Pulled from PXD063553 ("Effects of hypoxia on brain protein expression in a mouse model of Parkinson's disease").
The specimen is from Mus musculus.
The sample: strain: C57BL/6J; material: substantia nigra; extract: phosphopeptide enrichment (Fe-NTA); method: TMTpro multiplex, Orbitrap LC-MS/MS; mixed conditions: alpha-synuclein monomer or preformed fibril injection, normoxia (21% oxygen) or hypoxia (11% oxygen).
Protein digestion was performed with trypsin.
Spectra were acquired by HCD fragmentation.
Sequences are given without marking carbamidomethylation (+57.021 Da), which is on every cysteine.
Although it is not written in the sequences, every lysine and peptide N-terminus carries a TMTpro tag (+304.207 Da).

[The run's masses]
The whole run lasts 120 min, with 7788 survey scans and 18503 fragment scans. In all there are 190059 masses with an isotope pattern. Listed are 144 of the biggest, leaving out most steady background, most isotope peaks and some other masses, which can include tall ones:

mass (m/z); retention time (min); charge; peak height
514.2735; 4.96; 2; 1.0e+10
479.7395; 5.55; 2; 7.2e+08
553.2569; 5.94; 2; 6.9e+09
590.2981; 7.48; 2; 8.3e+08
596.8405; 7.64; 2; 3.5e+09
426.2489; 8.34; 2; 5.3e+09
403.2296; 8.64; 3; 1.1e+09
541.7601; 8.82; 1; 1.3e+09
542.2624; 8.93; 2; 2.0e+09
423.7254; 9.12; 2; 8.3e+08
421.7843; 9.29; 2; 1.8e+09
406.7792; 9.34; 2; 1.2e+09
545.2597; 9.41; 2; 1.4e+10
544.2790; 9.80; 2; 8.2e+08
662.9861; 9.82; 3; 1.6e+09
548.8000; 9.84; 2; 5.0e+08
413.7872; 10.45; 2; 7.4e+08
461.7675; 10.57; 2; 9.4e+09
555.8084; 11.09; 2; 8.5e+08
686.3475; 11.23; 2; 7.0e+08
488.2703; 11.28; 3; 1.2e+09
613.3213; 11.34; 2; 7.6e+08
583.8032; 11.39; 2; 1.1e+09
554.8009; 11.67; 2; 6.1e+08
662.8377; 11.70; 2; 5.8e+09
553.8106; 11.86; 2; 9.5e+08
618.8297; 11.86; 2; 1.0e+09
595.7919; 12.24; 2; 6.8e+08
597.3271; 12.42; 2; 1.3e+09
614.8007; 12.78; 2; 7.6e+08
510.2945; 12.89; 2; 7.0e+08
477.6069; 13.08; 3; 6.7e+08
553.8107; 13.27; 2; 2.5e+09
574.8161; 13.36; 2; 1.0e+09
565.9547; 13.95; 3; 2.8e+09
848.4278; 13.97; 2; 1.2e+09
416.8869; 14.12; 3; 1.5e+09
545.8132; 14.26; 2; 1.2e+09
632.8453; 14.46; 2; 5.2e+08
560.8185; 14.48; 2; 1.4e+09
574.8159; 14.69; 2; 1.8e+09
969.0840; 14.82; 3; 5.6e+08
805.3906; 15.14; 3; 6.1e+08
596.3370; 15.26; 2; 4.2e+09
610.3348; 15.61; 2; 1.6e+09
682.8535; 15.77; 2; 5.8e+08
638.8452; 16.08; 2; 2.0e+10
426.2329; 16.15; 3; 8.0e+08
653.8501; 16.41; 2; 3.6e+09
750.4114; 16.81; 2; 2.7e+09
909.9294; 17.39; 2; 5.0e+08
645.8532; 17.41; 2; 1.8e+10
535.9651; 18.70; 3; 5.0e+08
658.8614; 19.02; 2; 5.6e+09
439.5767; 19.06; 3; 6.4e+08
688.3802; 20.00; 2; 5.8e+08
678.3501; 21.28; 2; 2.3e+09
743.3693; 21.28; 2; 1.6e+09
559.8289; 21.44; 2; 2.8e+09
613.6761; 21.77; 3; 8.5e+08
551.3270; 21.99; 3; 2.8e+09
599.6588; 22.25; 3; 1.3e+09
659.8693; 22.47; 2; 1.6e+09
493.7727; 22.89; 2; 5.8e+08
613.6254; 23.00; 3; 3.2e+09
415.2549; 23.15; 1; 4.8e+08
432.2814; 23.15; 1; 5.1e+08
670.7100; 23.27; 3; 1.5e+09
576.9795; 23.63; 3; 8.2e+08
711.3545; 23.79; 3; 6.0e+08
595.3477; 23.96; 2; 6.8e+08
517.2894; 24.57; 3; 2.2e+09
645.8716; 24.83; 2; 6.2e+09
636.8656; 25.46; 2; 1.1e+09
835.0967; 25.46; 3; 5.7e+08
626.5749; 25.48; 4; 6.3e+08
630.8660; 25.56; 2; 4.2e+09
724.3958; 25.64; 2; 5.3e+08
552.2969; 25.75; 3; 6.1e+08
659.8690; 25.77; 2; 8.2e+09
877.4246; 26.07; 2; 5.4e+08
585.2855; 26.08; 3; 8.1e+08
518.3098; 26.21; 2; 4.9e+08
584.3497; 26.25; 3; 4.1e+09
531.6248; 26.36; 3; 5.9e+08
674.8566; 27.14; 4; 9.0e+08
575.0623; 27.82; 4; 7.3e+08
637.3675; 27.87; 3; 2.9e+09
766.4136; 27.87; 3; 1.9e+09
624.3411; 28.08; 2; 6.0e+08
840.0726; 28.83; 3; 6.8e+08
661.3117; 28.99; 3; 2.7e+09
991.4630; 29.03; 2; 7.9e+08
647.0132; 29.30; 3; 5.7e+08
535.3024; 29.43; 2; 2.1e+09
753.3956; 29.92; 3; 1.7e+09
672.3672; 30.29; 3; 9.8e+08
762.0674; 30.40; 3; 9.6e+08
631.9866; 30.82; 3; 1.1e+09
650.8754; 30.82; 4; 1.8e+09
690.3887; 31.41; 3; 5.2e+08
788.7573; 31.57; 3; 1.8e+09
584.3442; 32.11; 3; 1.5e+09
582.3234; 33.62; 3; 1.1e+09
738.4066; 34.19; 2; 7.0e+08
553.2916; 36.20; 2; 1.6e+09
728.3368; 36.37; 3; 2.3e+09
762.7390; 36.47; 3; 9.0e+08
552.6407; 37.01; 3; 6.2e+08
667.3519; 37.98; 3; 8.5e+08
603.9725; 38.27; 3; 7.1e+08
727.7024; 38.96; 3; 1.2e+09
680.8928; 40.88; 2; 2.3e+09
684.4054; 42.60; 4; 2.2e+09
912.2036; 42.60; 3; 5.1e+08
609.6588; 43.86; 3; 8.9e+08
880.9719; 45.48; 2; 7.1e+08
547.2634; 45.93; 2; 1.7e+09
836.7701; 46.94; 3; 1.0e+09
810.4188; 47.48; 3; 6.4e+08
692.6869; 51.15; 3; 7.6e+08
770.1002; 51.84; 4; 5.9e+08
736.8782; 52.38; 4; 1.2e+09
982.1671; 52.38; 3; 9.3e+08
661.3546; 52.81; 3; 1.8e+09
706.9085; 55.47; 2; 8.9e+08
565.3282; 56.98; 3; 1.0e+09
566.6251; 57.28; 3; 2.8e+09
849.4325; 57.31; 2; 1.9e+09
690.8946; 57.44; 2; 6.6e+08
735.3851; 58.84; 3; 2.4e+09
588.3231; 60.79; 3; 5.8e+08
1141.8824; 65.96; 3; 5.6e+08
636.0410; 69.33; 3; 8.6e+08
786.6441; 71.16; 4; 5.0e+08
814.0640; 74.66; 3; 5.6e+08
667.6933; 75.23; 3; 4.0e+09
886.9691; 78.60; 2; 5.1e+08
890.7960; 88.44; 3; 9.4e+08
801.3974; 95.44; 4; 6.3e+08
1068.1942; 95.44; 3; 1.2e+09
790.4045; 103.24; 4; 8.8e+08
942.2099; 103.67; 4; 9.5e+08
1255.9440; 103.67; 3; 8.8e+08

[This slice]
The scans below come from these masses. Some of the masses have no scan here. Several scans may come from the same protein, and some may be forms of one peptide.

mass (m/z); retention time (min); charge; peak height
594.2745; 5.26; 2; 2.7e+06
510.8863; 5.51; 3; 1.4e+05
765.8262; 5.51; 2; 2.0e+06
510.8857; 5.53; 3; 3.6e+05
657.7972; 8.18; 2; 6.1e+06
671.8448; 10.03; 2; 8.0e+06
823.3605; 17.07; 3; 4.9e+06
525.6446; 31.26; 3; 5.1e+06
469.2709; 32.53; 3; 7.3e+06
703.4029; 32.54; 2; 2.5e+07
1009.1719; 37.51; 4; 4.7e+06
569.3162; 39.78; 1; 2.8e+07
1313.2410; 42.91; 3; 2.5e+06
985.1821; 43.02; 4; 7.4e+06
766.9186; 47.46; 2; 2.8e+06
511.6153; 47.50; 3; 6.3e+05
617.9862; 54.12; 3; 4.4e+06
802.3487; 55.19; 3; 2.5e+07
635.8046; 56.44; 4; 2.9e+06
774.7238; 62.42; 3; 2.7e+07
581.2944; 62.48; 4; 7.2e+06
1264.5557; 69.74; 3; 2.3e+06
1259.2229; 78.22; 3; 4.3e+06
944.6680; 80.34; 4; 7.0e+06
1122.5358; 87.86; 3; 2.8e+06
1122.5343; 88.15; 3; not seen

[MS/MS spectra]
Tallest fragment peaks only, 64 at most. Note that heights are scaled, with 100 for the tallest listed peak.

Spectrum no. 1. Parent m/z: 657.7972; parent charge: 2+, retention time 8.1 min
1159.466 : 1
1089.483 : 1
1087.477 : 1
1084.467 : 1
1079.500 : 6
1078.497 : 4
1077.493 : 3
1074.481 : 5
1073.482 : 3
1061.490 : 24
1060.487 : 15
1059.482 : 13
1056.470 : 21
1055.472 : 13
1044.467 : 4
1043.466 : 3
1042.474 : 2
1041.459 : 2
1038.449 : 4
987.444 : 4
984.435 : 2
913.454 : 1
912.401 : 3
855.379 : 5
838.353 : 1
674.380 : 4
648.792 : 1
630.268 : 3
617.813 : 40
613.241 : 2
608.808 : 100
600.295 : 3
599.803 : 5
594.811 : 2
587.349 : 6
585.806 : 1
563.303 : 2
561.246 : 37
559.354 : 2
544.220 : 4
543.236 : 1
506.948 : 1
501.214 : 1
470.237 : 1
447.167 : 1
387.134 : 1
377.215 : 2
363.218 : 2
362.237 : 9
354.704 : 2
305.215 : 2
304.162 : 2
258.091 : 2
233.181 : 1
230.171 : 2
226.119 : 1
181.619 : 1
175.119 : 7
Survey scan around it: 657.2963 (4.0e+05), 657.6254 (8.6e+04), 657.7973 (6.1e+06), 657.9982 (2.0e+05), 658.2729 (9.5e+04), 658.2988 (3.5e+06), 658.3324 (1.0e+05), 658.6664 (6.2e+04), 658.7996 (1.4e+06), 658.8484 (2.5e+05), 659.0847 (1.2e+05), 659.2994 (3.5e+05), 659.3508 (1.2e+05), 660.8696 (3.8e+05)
Assignment: GPQS(+79.97)PCER - 0.99
Protein: 480-kDa ankyrinG (Ank3, W6PPR4)
Identified fragments:
  175.119 y1
  304.162 y2
  561.246 y4
  362.237 b1
  587.349 b3
  447.167 y3-NH3
  543.236 y4-H2O
  544.220 y4-NH3
  630.268 y5-H3PO4
  855.379 y7-H3PO4
  913.454 b6-H3PO4
  559.354 a3
  608.808 p-H3PO4²⁺
  648.792 p-H2O²⁺
  226.119 int PQ
  258.091 int PC
  387.134 int PCE
  305.215 intact tag

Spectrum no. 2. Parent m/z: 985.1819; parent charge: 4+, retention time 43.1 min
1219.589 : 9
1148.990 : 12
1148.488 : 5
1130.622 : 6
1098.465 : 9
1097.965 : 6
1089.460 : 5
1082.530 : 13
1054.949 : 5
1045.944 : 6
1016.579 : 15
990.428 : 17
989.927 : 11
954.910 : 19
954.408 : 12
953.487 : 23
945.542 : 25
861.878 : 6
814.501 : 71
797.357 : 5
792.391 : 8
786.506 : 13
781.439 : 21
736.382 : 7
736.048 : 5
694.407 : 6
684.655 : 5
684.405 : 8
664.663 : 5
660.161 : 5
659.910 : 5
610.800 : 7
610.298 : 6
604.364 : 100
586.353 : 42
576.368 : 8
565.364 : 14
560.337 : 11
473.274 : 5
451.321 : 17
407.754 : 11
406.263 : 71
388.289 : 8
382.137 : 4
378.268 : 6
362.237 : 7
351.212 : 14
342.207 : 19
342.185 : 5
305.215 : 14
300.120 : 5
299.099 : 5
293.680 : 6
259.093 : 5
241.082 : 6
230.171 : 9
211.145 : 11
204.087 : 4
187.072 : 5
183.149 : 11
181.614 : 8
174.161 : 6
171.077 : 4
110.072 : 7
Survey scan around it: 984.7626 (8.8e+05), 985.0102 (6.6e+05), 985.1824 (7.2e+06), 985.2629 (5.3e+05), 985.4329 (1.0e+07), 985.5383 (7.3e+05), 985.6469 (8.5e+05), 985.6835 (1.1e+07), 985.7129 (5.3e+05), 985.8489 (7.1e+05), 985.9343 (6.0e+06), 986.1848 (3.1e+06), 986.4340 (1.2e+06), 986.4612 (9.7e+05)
Assignment: TPTPLMANDS(+79.97)TETSEAGEEEEDHEGDSENK - 0.70 or TPTPLMANDST(+79.97)ETSEAGEEEEDHEGDSENK - 0.20
Protein: Synaptic vesicle membrane protein VAT-1 homolog-like (Vat1l, Q80TB8)
Identified fragments (best match):
  451.321 y1
  565.364 y2
  694.407 y3
  781.439 y4
  953.487 y6
  1082.530 y7
  1219.589 y8
  610.298 y8²⁺
  954.408 y14²⁺
  989.927 y15²⁺
  1097.965 y17²⁺
  1148.488 y18²⁺
  406.263 b1
  604.364 b3
  814.501 b5
  945.542 b6
  1016.579 b7
  1130.622 b8
  1045.944 y16-NH3²⁺
  1089.460 y17-NH3²⁺
  586.353 b3-H2O
  378.268 a1
  576.368 a3
  786.506 a5
  183.149 int PL-CO
  187.072 int GE
  211.145 int PL
  241.082 int EE-H2O
  259.093 int EE
  342.185 int PLM
  382.137 int EDH
  110.072 imm. H
  305.215 intact tag
  610.800 y8²⁺ iso1
  954.910 y14²⁺ iso1
  990.428 y15²⁺ iso1
  1098.465 y17²⁺ iso1
  1148.990 y18²⁺ iso1

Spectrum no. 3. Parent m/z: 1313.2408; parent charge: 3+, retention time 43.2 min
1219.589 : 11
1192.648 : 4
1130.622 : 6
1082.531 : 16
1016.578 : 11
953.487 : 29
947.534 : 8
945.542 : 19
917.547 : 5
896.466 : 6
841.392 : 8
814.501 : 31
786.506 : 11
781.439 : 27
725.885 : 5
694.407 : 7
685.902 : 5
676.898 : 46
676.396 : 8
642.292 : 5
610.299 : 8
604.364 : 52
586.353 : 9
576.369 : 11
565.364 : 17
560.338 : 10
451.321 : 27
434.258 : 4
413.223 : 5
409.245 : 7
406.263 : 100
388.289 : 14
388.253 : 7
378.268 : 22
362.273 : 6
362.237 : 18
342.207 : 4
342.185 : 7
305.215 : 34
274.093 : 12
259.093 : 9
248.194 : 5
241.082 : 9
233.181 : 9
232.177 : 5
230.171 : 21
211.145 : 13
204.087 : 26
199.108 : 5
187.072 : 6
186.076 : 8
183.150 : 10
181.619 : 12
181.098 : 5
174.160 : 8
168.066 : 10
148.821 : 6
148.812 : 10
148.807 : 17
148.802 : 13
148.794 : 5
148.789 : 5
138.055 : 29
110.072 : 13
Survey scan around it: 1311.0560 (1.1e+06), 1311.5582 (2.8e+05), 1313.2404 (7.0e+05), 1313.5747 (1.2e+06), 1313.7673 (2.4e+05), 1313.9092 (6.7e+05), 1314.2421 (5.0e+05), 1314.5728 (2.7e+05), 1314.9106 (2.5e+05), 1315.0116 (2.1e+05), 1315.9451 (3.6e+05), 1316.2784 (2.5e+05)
Assignment: TPTPLMANDS(+79.97)TETSEAGEEEEDHEGDSENK - 0.45 or TPTPLMANDSTETS(+79.97)EAGEEEEDHEGDSENK - 0.20 or TPTPLMANDST(+79.97)ETSEAGEEEEDHEGDSENK - 0.10 or TPTPLMANDSTET(+79.97)SEAGEEEEDHEGDSENK - 0.10
Protein: Synaptic vesicle membrane protein VAT-1 homolog-like (Vat1l, Q80TB8)
Identified fragments (best match):
  451.321 y1
  565.364 y2
  694.407 y3
  781.439 y4
  896.466 y5
  953.487 y6
  1082.531 y7
  1219.589 y8
  610.299 y8²⁺
  406.263 b1
  604.364 b3
  814.501 b5
  945.542 b6
  1016.578 b7
  1130.622 b8
  676.396 y3-H2O
  586.353 b3-H2O
  378.268 a1
  576.369 a3
  786.506 a5
  917.547 a6
  181.098 int PT-H2O
  183.150 int PL-CO
  187.072 int GE
  199.108 int PT
  211.145 int PL
  241.082 int EE-H2O
  259.093 int EE
  342.185 int PLM
  409.245 int PTPL
  413.223 int PLMA
  642.292 int PLMAND
  110.072 imm. H
  305.215 intact tag

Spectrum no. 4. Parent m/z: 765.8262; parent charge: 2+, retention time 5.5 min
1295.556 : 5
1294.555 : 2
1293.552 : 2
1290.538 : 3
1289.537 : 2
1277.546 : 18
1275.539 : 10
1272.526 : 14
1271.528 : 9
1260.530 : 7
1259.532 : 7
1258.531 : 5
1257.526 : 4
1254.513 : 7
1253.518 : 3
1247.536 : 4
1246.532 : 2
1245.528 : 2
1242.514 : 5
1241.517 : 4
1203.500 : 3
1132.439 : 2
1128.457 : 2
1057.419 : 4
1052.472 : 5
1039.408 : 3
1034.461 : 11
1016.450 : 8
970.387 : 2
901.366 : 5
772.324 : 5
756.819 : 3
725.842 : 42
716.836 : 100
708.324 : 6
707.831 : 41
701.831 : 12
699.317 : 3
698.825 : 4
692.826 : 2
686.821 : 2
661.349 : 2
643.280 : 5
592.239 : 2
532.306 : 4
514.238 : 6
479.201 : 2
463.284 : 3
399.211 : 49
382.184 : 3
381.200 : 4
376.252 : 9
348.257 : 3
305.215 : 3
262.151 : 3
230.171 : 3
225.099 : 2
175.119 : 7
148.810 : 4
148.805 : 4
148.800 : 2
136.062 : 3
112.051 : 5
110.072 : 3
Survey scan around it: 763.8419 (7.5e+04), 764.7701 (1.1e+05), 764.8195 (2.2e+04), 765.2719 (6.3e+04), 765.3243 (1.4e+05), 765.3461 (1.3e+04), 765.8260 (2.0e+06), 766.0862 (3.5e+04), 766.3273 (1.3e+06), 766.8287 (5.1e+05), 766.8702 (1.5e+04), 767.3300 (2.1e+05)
Assignment: ASS(+79.97)EEEDHSR - 0.98
Protein: 480-kDa ankyrinG (Ank3, W6PPR4)
Identified fragments:
  175.119 y1
  262.151 y2
  399.211 y3
  514.238 y4
  643.280 y5
  772.324 y6
  901.366 y7
  376.252 b1
  463.284 b2
  1132.439 b7
  381.200 y3-H2O
  382.184 y3-NH3
  970.387 y8-H3PO4
  1057.419 y9-H3PO4
  532.306 b3-H3PO4
  661.349 b4-H3PO4
  1034.461 b7-H3PO4
  348.257 a1
  716.836 p-H3PO4²⁺
  756.819 p-H2O²⁺
  225.099 int HS
  110.072 imm. H
  305.215 intact tag

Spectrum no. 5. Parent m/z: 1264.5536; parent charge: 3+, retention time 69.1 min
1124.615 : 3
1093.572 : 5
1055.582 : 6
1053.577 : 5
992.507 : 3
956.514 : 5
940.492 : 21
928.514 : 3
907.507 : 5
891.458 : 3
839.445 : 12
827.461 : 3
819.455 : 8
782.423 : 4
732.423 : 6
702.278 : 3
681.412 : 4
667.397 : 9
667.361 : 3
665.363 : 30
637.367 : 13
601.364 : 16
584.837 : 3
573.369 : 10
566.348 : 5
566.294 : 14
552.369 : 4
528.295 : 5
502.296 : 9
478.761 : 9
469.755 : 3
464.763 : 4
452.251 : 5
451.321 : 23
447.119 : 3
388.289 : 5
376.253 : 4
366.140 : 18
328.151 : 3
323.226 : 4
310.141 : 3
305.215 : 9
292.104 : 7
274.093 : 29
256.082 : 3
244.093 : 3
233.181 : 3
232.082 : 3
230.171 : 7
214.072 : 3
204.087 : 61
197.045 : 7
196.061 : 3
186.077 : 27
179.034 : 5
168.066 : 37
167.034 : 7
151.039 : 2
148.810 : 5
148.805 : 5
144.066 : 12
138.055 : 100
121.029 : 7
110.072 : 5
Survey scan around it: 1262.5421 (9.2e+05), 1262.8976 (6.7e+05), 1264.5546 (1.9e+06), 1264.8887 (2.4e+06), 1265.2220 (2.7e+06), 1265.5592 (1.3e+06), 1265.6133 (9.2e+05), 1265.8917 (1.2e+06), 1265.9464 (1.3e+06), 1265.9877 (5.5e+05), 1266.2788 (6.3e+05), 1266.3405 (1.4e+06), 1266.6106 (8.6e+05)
Assignment: M(+15.99)NVPETM(+15.99)NEVLDMS(+79.97)DDEGEDAITGDTDK - 0.55 or M(+15.99)NVPETMNEVLDM(+15.99)S(+79.97)DDEGEDAITGDTDK - 0.30
Protein: a variant or close relative of 480-kDa ankyrinG (Ank3, W6PPR4)
Identified fragments (best match):
  451.321 y1
  566.348 y2
  667.397 y3
  782.423 y4
  839.445 y5
  940.492 y6
  1053.577 y7
  1124.615 y8
  452.251 b1
  566.294 b2
  665.363 b3
  891.458 b5
  992.507 b6
  502.296 b2-CH4SO
  601.364 b3-CH4SO
  827.461 b5-CH4SO
  928.514 b6-CH4SO
  637.367 a3
  310.141 int PET-H2O
  328.151 int PET
  305.215 intact tag

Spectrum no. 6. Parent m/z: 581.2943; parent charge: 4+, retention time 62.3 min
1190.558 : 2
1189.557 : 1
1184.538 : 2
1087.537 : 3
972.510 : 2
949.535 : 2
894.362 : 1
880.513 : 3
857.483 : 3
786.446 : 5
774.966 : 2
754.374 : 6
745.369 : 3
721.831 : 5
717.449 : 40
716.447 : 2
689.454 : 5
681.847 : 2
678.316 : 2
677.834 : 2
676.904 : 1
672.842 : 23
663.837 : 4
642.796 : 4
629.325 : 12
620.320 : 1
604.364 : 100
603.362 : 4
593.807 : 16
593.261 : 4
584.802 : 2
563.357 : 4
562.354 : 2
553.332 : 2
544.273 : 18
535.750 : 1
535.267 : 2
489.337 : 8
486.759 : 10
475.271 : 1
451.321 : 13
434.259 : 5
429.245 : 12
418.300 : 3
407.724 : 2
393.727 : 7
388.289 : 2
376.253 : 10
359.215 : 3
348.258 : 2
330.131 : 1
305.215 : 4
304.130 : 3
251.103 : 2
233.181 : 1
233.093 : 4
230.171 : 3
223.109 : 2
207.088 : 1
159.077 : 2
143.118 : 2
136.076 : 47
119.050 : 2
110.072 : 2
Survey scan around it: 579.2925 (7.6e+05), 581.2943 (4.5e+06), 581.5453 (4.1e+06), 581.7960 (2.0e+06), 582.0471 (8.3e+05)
Assignment: ALDIYSAVDDAS(+79.97)HEK - 0.99
Protein: Cocaine- and amphetamine-regulated transcript protein (Cartpt, P56388)
Identified fragments:
  451.321 y1
  359.215 y3²⁺
  535.750 y6²⁺
  593.261 y7²⁺
  642.796 y8²⁺
  678.316 y9²⁺
  721.831 y10²⁺
  376.253 b1
  489.337 b2
  604.364 b3
  717.449 b4
  880.513 b5
  562.354 y2-H2O
  786.446 y4-H3PO4
  393.727 y4-H3PO4²⁺
  857.483 y5-H3PO4
  429.245 y5-H3PO4²⁺
  972.510 y6-H3PO4
  486.759 y6-H3PO4²⁺
  1087.537 y7-H3PO4
  544.273 y7-H3PO4²⁺
  593.807 y8-H3PO4²⁺
  629.325 y9-H3PO4²⁺
  672.842 y10-H3PO4²⁺
  754.374 y11-H3PO4²⁺
  949.535 b6-H2O
  348.258 a1
  689.454 a4
  159.077 int SA
  223.109 int YS-CO
  233.093 int YS-H2O
  251.103 int YS
  330.131 int VDD
  110.072 imm. H
  136.076 imm. Y
  305.215 intact tag

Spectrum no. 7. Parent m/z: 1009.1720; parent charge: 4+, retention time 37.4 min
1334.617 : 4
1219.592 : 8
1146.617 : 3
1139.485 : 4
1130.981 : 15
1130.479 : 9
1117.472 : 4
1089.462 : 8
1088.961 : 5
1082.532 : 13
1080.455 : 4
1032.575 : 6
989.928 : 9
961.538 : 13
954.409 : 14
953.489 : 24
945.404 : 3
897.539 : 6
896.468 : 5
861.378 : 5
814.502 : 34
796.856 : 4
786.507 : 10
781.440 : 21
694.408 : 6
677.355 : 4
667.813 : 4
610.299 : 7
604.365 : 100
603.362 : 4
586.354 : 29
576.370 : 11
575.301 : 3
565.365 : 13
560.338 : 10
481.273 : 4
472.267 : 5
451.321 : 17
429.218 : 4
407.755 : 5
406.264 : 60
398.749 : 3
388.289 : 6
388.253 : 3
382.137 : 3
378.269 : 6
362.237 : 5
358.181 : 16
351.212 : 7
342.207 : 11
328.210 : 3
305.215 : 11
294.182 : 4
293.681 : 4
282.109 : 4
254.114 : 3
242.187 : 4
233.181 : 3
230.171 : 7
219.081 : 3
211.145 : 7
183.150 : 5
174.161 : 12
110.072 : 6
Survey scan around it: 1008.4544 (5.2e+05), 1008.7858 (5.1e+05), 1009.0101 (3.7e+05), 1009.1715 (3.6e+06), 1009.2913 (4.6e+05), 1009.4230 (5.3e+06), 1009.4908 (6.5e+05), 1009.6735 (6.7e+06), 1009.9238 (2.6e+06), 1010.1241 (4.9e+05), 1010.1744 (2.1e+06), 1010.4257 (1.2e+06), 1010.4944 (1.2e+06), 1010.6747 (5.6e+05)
Assignment: TPTPLM(+15.99)ANDS(+79.97)TETS(+79.97)EAGEEEEDHEGDSENK - 0.70 or TPTPLM(+15.99)ANDST(+79.97)ETS(+79.97)EAGEEEEDHEGDSENK - 0.15 or TPTPLM(+15.99)ANDS(+79.97)TET(+79.97)SEAGEEEEDHEGDSENK - 0.05
Protein: Synaptic vesicle membrane protein VAT-1 homolog-like (Vat1l, Q80TB8)
Identified fragments (best match):
  451.321 y1
  565.365 y2
  694.408 y3
  781.440 y4
  896.468 y5
  953.489 y6
  1082.532 y7
  1219.592 y8
  610.299 y8²⁺
  1334.617 y9
  667.813 y9²⁺
  796.856 y11²⁺
  861.378 y12²⁺
  954.409 y14²⁺
  989.928 y15²⁺
  406.264 b1
  604.365 b3
  814.502 b5
  961.538 b6
  1032.575 b7
  1146.617 b8
  945.404 y14-H2O²⁺
  1088.961 y17-H3PO4²⁺
  1139.485 y18-H3PO4²⁺
  586.354 b3-H2O
  897.539 b6-CH4SO
  378.269 a1
  576.370 a3
  786.507 a5
  183.150 int PL-CO
  211.145 int PL
  219.081 int M(+15.99)A
  358.181 int PLM(+15.99)
  382.137 int EDH
  429.218 int PLM(+15.99)A
  110.072 imm. H
  305.215 intact tag
  1089.462 y17-H3PO4²⁺ iso1

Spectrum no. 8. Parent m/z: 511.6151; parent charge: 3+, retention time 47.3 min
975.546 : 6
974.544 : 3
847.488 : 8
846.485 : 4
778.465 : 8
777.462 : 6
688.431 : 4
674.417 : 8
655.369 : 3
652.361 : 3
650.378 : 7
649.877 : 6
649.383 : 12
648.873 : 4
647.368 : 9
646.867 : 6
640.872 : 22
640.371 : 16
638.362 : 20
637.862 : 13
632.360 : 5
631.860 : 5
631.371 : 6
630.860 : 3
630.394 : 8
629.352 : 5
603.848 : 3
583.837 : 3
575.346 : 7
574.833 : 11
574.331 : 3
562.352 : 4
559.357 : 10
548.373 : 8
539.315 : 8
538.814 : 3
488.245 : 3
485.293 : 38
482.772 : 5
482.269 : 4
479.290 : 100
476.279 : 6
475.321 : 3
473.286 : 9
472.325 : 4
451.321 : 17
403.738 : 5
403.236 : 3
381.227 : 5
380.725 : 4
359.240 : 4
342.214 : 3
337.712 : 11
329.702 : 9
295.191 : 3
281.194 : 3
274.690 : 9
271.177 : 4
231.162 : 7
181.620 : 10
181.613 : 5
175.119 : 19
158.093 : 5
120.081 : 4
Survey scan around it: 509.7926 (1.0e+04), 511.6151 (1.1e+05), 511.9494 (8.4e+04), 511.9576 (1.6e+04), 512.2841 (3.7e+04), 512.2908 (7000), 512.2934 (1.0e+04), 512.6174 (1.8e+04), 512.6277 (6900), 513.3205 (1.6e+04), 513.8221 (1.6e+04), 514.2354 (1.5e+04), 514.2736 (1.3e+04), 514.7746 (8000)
Assignment: RQS(+79.97)FASLALR - 0.99
Protein: 480-kDa ankyrinG (Ank3, W6PPR4)
Identified fragments:
  175.119 y1
  359.240 y3
  472.325 y4
  559.357 y5
  630.394 y6
  777.462 y7
  231.162 b1²⁺
  295.191 b2²⁺
  158.093 y1-NH3
  271.177 y2-NH3
  342.214 y3-NH3
  380.725 y7-NH3²⁺
  846.485 y8-H3PO4
  974.544 y9-H3PO4
  329.702 b3-H3PO4²⁺
  403.236 b4-H3PO4²⁺
  482.269 b6-H3PO4²⁺
  538.814 b7-H3PO4²⁺
  574.331 b8-H3PO4²⁺
  120.081 imm. F

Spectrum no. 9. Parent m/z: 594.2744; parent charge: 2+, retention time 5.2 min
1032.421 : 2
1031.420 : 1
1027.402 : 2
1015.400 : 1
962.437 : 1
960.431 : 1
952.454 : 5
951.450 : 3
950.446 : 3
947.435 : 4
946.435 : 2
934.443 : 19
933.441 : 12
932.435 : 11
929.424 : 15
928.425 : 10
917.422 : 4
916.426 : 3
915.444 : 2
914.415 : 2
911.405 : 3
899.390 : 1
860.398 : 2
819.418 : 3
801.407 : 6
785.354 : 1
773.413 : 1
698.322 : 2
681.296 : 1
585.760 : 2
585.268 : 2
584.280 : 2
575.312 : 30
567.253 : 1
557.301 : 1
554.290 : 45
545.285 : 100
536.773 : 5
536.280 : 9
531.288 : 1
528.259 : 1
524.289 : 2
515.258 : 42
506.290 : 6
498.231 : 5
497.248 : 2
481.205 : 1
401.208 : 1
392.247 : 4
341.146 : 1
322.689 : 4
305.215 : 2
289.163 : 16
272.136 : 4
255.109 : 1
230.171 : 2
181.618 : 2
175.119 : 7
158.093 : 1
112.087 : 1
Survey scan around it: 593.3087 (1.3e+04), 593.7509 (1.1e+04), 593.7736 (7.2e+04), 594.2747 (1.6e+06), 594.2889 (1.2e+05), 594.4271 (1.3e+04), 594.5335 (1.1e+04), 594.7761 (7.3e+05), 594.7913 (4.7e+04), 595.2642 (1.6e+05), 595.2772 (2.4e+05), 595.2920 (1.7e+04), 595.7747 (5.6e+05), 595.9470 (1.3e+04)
Assignment: SNS(+79.97)PENR - 0.99
Protein: 480-kDa ankyrinG (Ank3, W6PPR4)
Identified fragments:
  175.119 y1
  289.163 y2
  515.258 y4
  392.247 b1
  506.290 b2
  899.390 b5
  158.093 y1-NH3
  272.136 y2-NH3
  497.248 y4-H2O
  498.231 y4-NH3
  584.280 y5-H3PO4
  698.322 y6-H3PO4
  575.312 b3-H3PO4
  801.407 b5-H3PO4
  915.444 b6-H3PO4
  545.285 p-H3PO4²⁺
  585.268 p-H2O²⁺
  585.760 p-NH3²⁺
  341.146 int PEN
  112.087 imm. R-NH3
  305.215 intact tag

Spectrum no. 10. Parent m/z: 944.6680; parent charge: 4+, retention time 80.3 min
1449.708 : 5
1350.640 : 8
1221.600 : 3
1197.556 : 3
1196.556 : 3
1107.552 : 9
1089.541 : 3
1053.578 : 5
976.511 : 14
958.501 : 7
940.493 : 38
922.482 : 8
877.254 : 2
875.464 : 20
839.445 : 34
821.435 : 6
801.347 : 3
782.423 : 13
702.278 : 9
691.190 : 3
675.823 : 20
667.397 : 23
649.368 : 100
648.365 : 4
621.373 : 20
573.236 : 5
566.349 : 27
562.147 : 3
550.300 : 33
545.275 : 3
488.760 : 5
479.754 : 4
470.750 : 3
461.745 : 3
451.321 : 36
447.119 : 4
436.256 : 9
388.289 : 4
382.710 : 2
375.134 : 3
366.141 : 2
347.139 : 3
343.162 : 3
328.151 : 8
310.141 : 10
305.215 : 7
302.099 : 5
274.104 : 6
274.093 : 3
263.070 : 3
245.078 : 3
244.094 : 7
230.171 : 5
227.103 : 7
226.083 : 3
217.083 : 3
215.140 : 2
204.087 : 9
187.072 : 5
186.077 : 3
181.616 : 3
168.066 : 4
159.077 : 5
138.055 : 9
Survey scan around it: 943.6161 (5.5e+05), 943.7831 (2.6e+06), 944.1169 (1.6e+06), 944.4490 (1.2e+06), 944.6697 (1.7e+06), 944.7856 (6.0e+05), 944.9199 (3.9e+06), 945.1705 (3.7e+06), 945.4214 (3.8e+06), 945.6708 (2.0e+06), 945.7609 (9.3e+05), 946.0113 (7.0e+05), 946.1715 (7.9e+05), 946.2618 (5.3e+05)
Assignment: MNVPETMNEVLDM(+15.99)S(+79.97)DDEGEDAITGDTDK - 0.99
Protein: a variant or close relative of 480-kDa ankyrinG (Ank3, W6PPR4)
Identified fragments:
  451.321 y1
  566.349 y2
  667.397 y3
  782.423 y4
  839.445 y5
  940.493 y6
  470.750 y6²⁺
  1053.578 y7
  436.256 b1
  550.300 b2
  649.368 b3
  875.464 b5
  976.511 b6
  1107.552 b7
  1221.600 b8
  1350.640 b9
  1449.708 b10
  382.710 y4-H2O²⁺
  821.435 y5-H2O
  922.482 y6-H2O
  461.745 y6-H2O²⁺
  958.501 b6-H2O
  1089.541 b7-H2O
  621.373 a3
  159.077 int TG
  187.072 int EG
  215.140 int IT
  217.083 int DT
  226.083 int NE-H2O
  227.103 int PE
  244.094 int NE
  245.078 int DE
  263.070 int DM(+15.99)
  274.104 int TGD
  302.099 int DEG
  310.141 int PET-H2O
  328.151 int PET
  343.162 int NEV
  347.139 int TMN
  375.134 int MNE
  573.236 int PETMN
  702.278 int PETMNE
  305.215 intact tag

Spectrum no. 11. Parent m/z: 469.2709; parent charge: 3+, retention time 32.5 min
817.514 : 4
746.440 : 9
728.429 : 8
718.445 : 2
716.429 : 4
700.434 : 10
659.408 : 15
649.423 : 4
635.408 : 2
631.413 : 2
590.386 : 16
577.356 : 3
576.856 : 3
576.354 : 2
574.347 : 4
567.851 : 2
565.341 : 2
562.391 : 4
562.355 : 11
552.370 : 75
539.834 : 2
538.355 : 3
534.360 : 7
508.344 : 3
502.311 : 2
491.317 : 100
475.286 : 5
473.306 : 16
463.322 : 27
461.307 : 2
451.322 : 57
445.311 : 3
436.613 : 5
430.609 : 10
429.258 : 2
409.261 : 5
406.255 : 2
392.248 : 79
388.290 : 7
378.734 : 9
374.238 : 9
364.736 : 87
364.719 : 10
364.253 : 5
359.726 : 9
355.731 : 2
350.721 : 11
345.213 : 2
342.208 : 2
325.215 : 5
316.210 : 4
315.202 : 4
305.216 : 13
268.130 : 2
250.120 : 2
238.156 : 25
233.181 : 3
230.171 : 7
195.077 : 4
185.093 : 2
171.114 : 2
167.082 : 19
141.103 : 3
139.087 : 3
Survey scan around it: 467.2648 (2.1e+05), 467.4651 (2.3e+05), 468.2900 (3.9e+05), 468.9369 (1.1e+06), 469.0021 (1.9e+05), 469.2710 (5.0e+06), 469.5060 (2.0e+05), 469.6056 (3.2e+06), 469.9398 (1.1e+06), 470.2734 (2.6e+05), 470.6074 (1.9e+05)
Assignment: SVVS(+79.97)PTK - 0.99
Protein: 480-kDa ankyrinG (Ank3, W6PPR4)
Identified fragments:
  451.322 y1
  552.370 y2
  649.423 y3
  325.215 y3²⁺
  392.248 b1
  491.317 b2
  590.386 b3
  534.360 y2-H2O
  631.413 y3-H2O
  316.210 y3-H2O²⁺
  718.445 y4-H3PO4
  359.726 y4-H3PO4²⁺
  817.514 y5-H3PO4
  409.261 y5-H3PO4²⁺
  473.306 b2-H2O
  659.408 b4-H3PO4
  364.253 a1
  463.322 a2
  562.391 a3
  436.613 p-H3PO4³⁺
  305.216 intact tag

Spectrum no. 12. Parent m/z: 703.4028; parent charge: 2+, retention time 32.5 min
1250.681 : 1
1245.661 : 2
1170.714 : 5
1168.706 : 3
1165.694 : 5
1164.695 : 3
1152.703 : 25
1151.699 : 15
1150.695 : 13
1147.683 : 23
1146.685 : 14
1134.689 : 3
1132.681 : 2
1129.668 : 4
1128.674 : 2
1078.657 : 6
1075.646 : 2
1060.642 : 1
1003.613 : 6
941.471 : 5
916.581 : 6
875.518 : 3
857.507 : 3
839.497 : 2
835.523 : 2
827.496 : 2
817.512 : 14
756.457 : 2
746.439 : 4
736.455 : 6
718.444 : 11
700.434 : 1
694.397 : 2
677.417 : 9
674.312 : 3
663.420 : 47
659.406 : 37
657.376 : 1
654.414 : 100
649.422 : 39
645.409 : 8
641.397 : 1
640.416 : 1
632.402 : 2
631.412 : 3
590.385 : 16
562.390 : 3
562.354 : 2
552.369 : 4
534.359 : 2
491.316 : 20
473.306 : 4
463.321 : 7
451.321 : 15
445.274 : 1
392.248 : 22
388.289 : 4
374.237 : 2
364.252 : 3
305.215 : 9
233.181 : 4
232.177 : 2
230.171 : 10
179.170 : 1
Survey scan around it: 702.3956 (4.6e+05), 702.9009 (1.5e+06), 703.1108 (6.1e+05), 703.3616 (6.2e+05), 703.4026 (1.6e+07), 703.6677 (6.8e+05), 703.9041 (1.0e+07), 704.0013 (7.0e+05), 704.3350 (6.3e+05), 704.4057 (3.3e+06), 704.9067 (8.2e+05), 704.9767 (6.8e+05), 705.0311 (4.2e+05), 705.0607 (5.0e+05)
Same neutral mass as scan 11, in a different charge state and at about the same time. The peaks in common include that scan's b1, b2, b3, y1, y2 and y3.
Assignment: SVVS(+79.97)PTK - 0.99
Protein: 480-kDa ankyrinG (Ank3, W6PPR4)
Identified fragments:
  451.321 y1
  552.369 y2
  649.422 y3
  392.248 b1
  491.316 b2
  590.385 b3
  534.359 y2-H2O
  631.412 y3-H2O
  632.402 y3-NH3
  718.444 y4-H3PO4
  817.512 y5-H3PO4
  916.581 y6-H3PO4
  473.306 b2-H2O
  659.406 b4-H3PO4
  756.457 b5-H3PO4
  857.507 b6-H3PO4
  364.252 a1
  463.321 a2
  562.390 a3
  654.414 p-H3PO4²⁺
  694.397 p-H2O²⁺
  305.215 intact tag

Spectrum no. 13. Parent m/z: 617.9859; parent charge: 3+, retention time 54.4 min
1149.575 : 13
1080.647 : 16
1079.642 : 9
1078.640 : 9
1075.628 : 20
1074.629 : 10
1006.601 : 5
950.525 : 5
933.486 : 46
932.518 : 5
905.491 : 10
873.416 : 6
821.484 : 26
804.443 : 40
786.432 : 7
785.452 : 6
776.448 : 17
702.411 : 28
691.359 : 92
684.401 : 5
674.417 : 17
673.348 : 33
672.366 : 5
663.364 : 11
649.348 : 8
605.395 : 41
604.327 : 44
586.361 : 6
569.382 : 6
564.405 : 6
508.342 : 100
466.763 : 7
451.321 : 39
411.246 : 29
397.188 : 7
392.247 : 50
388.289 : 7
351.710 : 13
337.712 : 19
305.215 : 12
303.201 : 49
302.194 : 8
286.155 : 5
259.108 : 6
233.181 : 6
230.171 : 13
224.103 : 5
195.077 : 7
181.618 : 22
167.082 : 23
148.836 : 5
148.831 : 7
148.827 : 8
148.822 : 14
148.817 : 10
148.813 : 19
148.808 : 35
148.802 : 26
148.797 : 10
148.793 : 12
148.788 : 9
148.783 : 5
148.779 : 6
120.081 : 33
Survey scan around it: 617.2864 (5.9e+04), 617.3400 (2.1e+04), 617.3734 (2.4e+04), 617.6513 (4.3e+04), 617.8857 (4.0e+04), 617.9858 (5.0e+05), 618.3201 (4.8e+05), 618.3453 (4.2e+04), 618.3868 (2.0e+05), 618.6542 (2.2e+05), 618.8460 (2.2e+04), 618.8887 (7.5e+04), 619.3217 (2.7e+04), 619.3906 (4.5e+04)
Assignment: SPDSLEFS(+79.97)PGK - 0.99
Protein: 480-kDa ankyrinG (Ank3, W6PPR4)
Identified fragments:
  451.321 y1
  508.342 y2
  605.395 y3
  303.201 y3²⁺
  392.247 b1
  604.327 b3
  691.359 b4
  804.443 b5
  933.486 b6
  674.417 y4-H3PO4
  337.712 y4-H3PO4²⁺
  821.484 y5-H3PO4
  411.246 y5-H3PO4²⁺
  950.525 y6-H3PO4
  673.348 b4-H2O
  786.432 b5-H2O
  1149.575 b8-H3PO4
  663.364 a4
  776.448 a5
  905.491 a6
  120.081 imm. F
  305.215 intact tag

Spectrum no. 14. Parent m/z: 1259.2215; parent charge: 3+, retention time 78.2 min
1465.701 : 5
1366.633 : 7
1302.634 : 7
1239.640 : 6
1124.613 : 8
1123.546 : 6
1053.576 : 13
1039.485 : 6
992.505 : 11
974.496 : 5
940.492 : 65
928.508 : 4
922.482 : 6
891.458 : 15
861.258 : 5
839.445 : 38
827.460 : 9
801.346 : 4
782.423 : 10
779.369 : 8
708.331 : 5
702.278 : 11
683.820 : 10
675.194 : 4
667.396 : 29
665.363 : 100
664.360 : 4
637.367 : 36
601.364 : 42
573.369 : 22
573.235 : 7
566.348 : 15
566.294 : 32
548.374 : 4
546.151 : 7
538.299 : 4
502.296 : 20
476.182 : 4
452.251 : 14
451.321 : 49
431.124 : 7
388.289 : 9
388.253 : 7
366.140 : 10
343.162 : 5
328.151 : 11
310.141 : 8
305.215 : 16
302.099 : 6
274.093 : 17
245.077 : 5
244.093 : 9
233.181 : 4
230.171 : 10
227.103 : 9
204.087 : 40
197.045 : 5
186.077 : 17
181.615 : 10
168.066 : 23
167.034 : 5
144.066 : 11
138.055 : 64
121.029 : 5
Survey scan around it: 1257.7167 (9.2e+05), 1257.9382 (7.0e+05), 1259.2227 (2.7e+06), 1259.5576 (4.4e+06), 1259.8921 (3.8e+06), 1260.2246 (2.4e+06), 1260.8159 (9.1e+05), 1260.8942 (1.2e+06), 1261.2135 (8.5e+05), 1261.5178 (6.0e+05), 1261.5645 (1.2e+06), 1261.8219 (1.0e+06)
Same neutral mass as scan 10, at another charge, but 2 min earlier. A modification may sit on another residue here, which would move the fragments between the two sites. The peaks in common include scan 10's y1, y2, y3, y4, y5, y6 and y7.
Assignment: M(+15.99)NVPETMNEVLDMS(+79.97)DDEGEDAITGDTDK - 0.99
Protein: a variant or close relative of 480-kDa ankyrinG (Ank3, W6PPR4)
Identified fragments:
  451.321 y1
  566.348 y2
  667.396 y3
  782.423 y4
  839.445 y5
  940.492 y6
  1053.576 y7
  1124.613 y8
  1239.640 y9
  452.251 b1
  566.294 b2
  665.363 b3
  891.458 b5
  992.505 b6
  1123.546 b7
  1366.633 b9
  1465.701 b10
  922.482 y6-H2O
  502.296 b2-CH4SO
  601.364 b3-CH4SO
  827.460 b5-CH4SO
  928.508 b6-CH4SO
  974.496 b6-H2O
  1302.634 b9-CH4SO
  538.299 a2
  637.367 a3
  227.103 int PE
  244.093 int NE
  245.077 int DE
  302.099 int DEG
  310.141 int PET-H2O
  328.151 int PET
  343.162 int NEV
  476.182 int ETMN
  573.235 int PETMN
  702.278 int PETMNE
  305.215 intact tag

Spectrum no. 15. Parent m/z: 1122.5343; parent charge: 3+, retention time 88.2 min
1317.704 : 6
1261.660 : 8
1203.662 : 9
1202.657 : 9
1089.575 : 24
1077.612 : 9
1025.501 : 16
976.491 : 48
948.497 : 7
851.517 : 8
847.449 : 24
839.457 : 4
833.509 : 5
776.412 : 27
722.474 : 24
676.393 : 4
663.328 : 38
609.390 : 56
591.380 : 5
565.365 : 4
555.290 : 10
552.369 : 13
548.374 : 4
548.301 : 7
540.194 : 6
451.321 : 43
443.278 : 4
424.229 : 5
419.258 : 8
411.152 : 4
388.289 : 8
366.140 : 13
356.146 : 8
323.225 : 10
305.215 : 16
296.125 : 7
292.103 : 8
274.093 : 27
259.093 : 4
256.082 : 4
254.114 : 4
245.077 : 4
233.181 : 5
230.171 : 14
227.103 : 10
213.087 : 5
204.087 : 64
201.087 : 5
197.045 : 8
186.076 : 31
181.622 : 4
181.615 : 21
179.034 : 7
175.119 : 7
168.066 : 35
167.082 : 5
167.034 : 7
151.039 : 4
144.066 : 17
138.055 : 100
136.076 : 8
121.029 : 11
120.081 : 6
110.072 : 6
Assignment: NEDLAELLNGM(+15.99)DEELDS(+79.97)PEELGTK - 0.99
Protein: 480-kDa ankyrinG (Ank3, W6PPR4)
Identified fragments:
  451.321 y1
  552.369 y2
  609.390 y3
  722.474 y4
  851.517 y5
  1077.612 y7
  419.258 b1
  548.301 b2
  663.328 b3
  776.412 b4
  847.449 b5
  976.491 b6
  1089.575 b7
  1202.657 b8
  591.380 y3-H2O
  833.509 y5-H2O
  1261.660 y9-H3PO4
  948.497 a6
  356.146 int PEE
  305.215 intact tag
  1203.662 b8 iso1

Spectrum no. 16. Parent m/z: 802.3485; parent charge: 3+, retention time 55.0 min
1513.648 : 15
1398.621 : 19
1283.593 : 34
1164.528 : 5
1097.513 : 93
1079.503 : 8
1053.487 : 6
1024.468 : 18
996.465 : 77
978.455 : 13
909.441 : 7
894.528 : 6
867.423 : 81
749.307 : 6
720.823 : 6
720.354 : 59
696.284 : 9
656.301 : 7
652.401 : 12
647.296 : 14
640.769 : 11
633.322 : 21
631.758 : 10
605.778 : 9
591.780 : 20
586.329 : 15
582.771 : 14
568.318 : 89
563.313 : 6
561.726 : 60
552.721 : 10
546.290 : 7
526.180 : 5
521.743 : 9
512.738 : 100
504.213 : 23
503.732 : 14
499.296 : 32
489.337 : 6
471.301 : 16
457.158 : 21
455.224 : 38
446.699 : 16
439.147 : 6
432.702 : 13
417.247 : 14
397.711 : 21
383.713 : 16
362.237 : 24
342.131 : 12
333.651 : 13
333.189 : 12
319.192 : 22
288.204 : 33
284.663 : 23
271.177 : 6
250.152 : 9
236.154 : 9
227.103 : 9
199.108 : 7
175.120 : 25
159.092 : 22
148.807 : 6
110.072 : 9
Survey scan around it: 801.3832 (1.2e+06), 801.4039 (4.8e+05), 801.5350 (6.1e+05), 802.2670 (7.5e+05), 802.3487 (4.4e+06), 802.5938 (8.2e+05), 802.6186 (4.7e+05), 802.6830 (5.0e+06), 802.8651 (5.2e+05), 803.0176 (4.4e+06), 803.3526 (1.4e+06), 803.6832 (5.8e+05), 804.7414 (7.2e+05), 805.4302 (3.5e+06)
Assignment: GHS(+79.97)PEDDWTEFSSEEIR - 0.99
Protein: 480-kDa ankyrinG (Ank3, W6PPR4)
Identified fragments:
  175.120 y1
  288.204 y2
  417.247 y3
  546.290 y4
  633.322 y5
  720.354 y6
  867.423 y7
  996.465 y8
  1097.513 y9
  1283.593 y10
  1398.621 y11
  1513.648 y12
  362.237 b1
  499.296 b2
  250.152 b2²⁺
  333.651 b3²⁺
  446.699 b5²⁺
  504.213 b6²⁺
  561.726 b7²⁺
  271.177 y2-NH3
  978.455 y8-H2O
  1079.503 y9-H2O
  568.318 b3-H3PO4
  284.663 b3-H3PO4²⁺
  333.189 b4-H3PO4²⁺
  397.711 b5-H3PO4²⁺
  909.441 b6-H3PO4
  455.224 b6-H3PO4²⁺
  1024.468 b7-H3PO4
  512.738 b7-H3PO4²⁺
  552.721 b7-H2O²⁺
  605.778 b8-H3PO4²⁺
  656.301 b9-H3PO4²⁺
  696.284 b9-H2O²⁺
  720.823 b10-H3PO4²⁺
  471.301 a2
  199.108 int PE-CO
  227.103 int PE
  342.131 int PED
  457.158 int PEDD
  110.072 imm. H
  159.092 imm. W

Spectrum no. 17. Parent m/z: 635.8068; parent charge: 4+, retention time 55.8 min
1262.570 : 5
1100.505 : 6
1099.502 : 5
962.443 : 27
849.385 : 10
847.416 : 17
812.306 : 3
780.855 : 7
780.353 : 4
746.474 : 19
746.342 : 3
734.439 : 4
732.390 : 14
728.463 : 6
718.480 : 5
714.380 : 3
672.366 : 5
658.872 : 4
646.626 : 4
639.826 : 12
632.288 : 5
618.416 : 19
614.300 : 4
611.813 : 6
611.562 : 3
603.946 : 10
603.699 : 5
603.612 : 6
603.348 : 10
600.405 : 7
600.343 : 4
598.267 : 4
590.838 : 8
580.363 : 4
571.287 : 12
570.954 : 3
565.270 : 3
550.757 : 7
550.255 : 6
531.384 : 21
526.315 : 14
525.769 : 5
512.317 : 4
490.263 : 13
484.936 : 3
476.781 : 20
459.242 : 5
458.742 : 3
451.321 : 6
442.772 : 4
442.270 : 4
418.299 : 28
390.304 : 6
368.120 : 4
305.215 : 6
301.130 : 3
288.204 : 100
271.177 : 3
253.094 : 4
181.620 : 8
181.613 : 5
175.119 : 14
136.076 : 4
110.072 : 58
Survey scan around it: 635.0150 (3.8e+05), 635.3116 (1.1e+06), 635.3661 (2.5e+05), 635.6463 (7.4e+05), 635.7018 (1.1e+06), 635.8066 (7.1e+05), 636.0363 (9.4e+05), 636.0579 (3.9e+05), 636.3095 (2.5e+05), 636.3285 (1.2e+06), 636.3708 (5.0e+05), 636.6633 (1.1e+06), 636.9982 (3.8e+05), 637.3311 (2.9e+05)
Assignment: LLSQHS(+79.97)VEYHDDELSDLR - 0.99
Protein: 480-kDa ankyrinG (Ank3, W6PPR4)
Identified fragments:
  175.119 y1
  288.204 y2
  490.263 y4
  603.348 y5
  732.390 y6
  847.416 y7
  962.443 y8
  1099.502 y9
  550.255 y9²⁺
  1262.570 y10
  418.299 b1
  531.384 b2
  618.416 b3
  746.474 b4
  442.270 b5²⁺
  525.769 b6²⁺
  639.826 b8²⁺
  565.270 b11³⁺
  603.612 b12³⁺
  646.626 b13³⁺
  271.177 y2-NH3
  714.380 y6-H2O
  780.353 y13-H3PO4²⁺
  600.405 b3-H2O
  728.463 b4-H2O
  476.781 b6-H3PO4²⁺
  526.315 b7-H3PO4²⁺
  590.838 b8-H3PO4²⁺
  672.366 b9-H3PO4²⁺
  390.304 a1
  718.480 a4
  253.094 int HD
  301.130 int YH
  368.120 int HDD
  110.072 imm. H
  136.076 imm. Y
  305.215 intact tag
  442.772 b5²⁺ iso1
  550.757 y9²⁺ iso1
  603.946 b12³⁺ iso1
  780.855 y13-H3PO4²⁺ iso1
  1100.505 y9 iso1

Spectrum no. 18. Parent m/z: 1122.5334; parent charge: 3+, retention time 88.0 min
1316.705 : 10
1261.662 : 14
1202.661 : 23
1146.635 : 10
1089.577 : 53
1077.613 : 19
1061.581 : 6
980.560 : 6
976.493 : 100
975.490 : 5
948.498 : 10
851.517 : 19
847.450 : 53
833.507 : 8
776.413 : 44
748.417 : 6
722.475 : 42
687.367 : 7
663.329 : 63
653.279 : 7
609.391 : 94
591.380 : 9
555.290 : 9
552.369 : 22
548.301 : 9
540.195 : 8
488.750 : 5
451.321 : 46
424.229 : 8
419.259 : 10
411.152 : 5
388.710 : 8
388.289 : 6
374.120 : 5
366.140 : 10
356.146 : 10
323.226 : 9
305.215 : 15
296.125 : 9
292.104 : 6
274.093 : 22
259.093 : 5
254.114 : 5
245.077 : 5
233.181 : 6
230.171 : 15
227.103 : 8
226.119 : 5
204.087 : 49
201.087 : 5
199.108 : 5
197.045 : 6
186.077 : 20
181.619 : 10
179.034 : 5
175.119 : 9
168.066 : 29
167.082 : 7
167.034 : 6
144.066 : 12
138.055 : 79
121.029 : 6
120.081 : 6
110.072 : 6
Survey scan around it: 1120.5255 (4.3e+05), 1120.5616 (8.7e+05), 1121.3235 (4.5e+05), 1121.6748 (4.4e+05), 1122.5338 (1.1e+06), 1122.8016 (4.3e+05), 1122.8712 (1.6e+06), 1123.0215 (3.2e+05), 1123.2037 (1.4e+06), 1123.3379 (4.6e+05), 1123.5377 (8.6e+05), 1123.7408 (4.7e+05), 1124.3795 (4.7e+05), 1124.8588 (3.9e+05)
The same precursor as scan 15 and at about the same time. Recurring here: scan 15's b7, b8, y1, y2, y3, y4, y5 and y7.
Assignment: NEDLAELLNGM(+15.99)DEELDS(+79.97)PEELGTK - 0.99
Protein: 480-kDa ankyrinG (Ank3, W6PPR4)
Identified fragments:
  451.321 y1
  552.369 y2
  609.391 y3
  722.475 y4
  851.517 y5
  980.560 y6
  1077.613 y7
  419.259 b1
  548.301 b2
  663.329 b3
  776.413 b4
  847.450 b5
  976.493 b6
  1089.577 b7
  1202.661 b8
  1316.705 b9
  591.380 y3-H2O
  833.507 y5-H2O
  1146.635 y8-H3PO4
  1261.662 y9-H3PO4
  748.417 a4
  948.498 a6
  1061.581 a7
  199.108 int PE-CO
  201.087 int AE
  227.103 int PE
  245.077 int ED
  259.093 int EE
  356.146 int PEE
  374.120 int DEE
  305.215 intact tag

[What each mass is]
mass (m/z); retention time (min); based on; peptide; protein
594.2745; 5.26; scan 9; SNS(+79.97)PENR; Ank3
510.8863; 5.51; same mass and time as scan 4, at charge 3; ASS(+79.97)EEEDHSR; Ank3
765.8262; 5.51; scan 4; ASS(+79.97)EEEDHSR; Ank3
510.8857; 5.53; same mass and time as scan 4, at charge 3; ASS(+79.97)EEEDHSR; Ank3
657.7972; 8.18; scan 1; GPQS(+79.97)PCER; Ank3
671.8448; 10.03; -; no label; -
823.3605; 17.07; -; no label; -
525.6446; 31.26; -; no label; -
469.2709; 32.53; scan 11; SVVS(+79.97)PTK; Ank3
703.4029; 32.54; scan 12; SVVS(+79.97)PTK; Ank3
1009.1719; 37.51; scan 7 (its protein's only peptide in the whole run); TPTPLM(+15.99)ANDS(+79.97)TETS(+79.97)EAGEEEEDHEGDSENK (site uncertain); Vat1l (rests on one peptide)
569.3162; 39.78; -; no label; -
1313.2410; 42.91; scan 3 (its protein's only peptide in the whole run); TPTPLMANDS(+79.97)TETSEAGEEEEDHEGDSENK (site uncertain); Vat1l (rests on one peptide)
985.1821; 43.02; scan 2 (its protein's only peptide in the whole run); TPTPLMANDS(+79.97)TETSEAGEEEEDHEGDSENK (site uncertain); Vat1l (rests on one peptide)
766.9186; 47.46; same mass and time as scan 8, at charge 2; RQS(+79.97)FASLALR; Ank3
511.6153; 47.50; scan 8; RQS(+79.97)FASLALR; Ank3
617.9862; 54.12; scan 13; SPDSLEFS(+79.97)PGK; Ank3
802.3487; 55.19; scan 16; GHS(+79.97)PEDDWTEFSSEEIR; Ank3
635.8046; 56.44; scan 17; LLSQHS(+79.97)VEYHDDELSDLR; Ank3
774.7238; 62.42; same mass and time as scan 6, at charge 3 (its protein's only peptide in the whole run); ALDIYSAVDDAS(+79.97)HEK; Cartpt (rests on one peptide)
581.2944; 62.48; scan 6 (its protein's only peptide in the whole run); ALDIYSAVDDAS(+79.97)HEK; Cartpt (rests on one peptide)
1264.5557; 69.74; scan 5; M(+15.99)NVPETM(+15.99)NEVLDMS(+79.97)DDEGEDAITGDTDK (site uncertain); a variant or close relative of Ank3
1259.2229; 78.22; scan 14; M(+15.99)NVPETMNEVLDMS(+79.97)DDEGEDAITGDTDK; a variant or close relative of Ank3
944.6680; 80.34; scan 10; MNVPETMNEVLDM(+15.99)S(+79.97)DDEGEDAITGDTDK; a variant or close relative of Ank3
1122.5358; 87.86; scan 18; NEDLAELLNGM(+15.99)DEELDS(+79.97)PEELGTK; Ank3
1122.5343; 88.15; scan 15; NEDLAELLNGM(+15.99)DEELDS(+79.97)PEELGTK; Ank3

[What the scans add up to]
- Scans 1, 4, 5, 8, 9, 10, 11, 12, 13, 14, 15, 16, 17 and 18: 10 peptides of 480-kDa ankyrinG (Ank3, W6PPR4) or of its close relatives.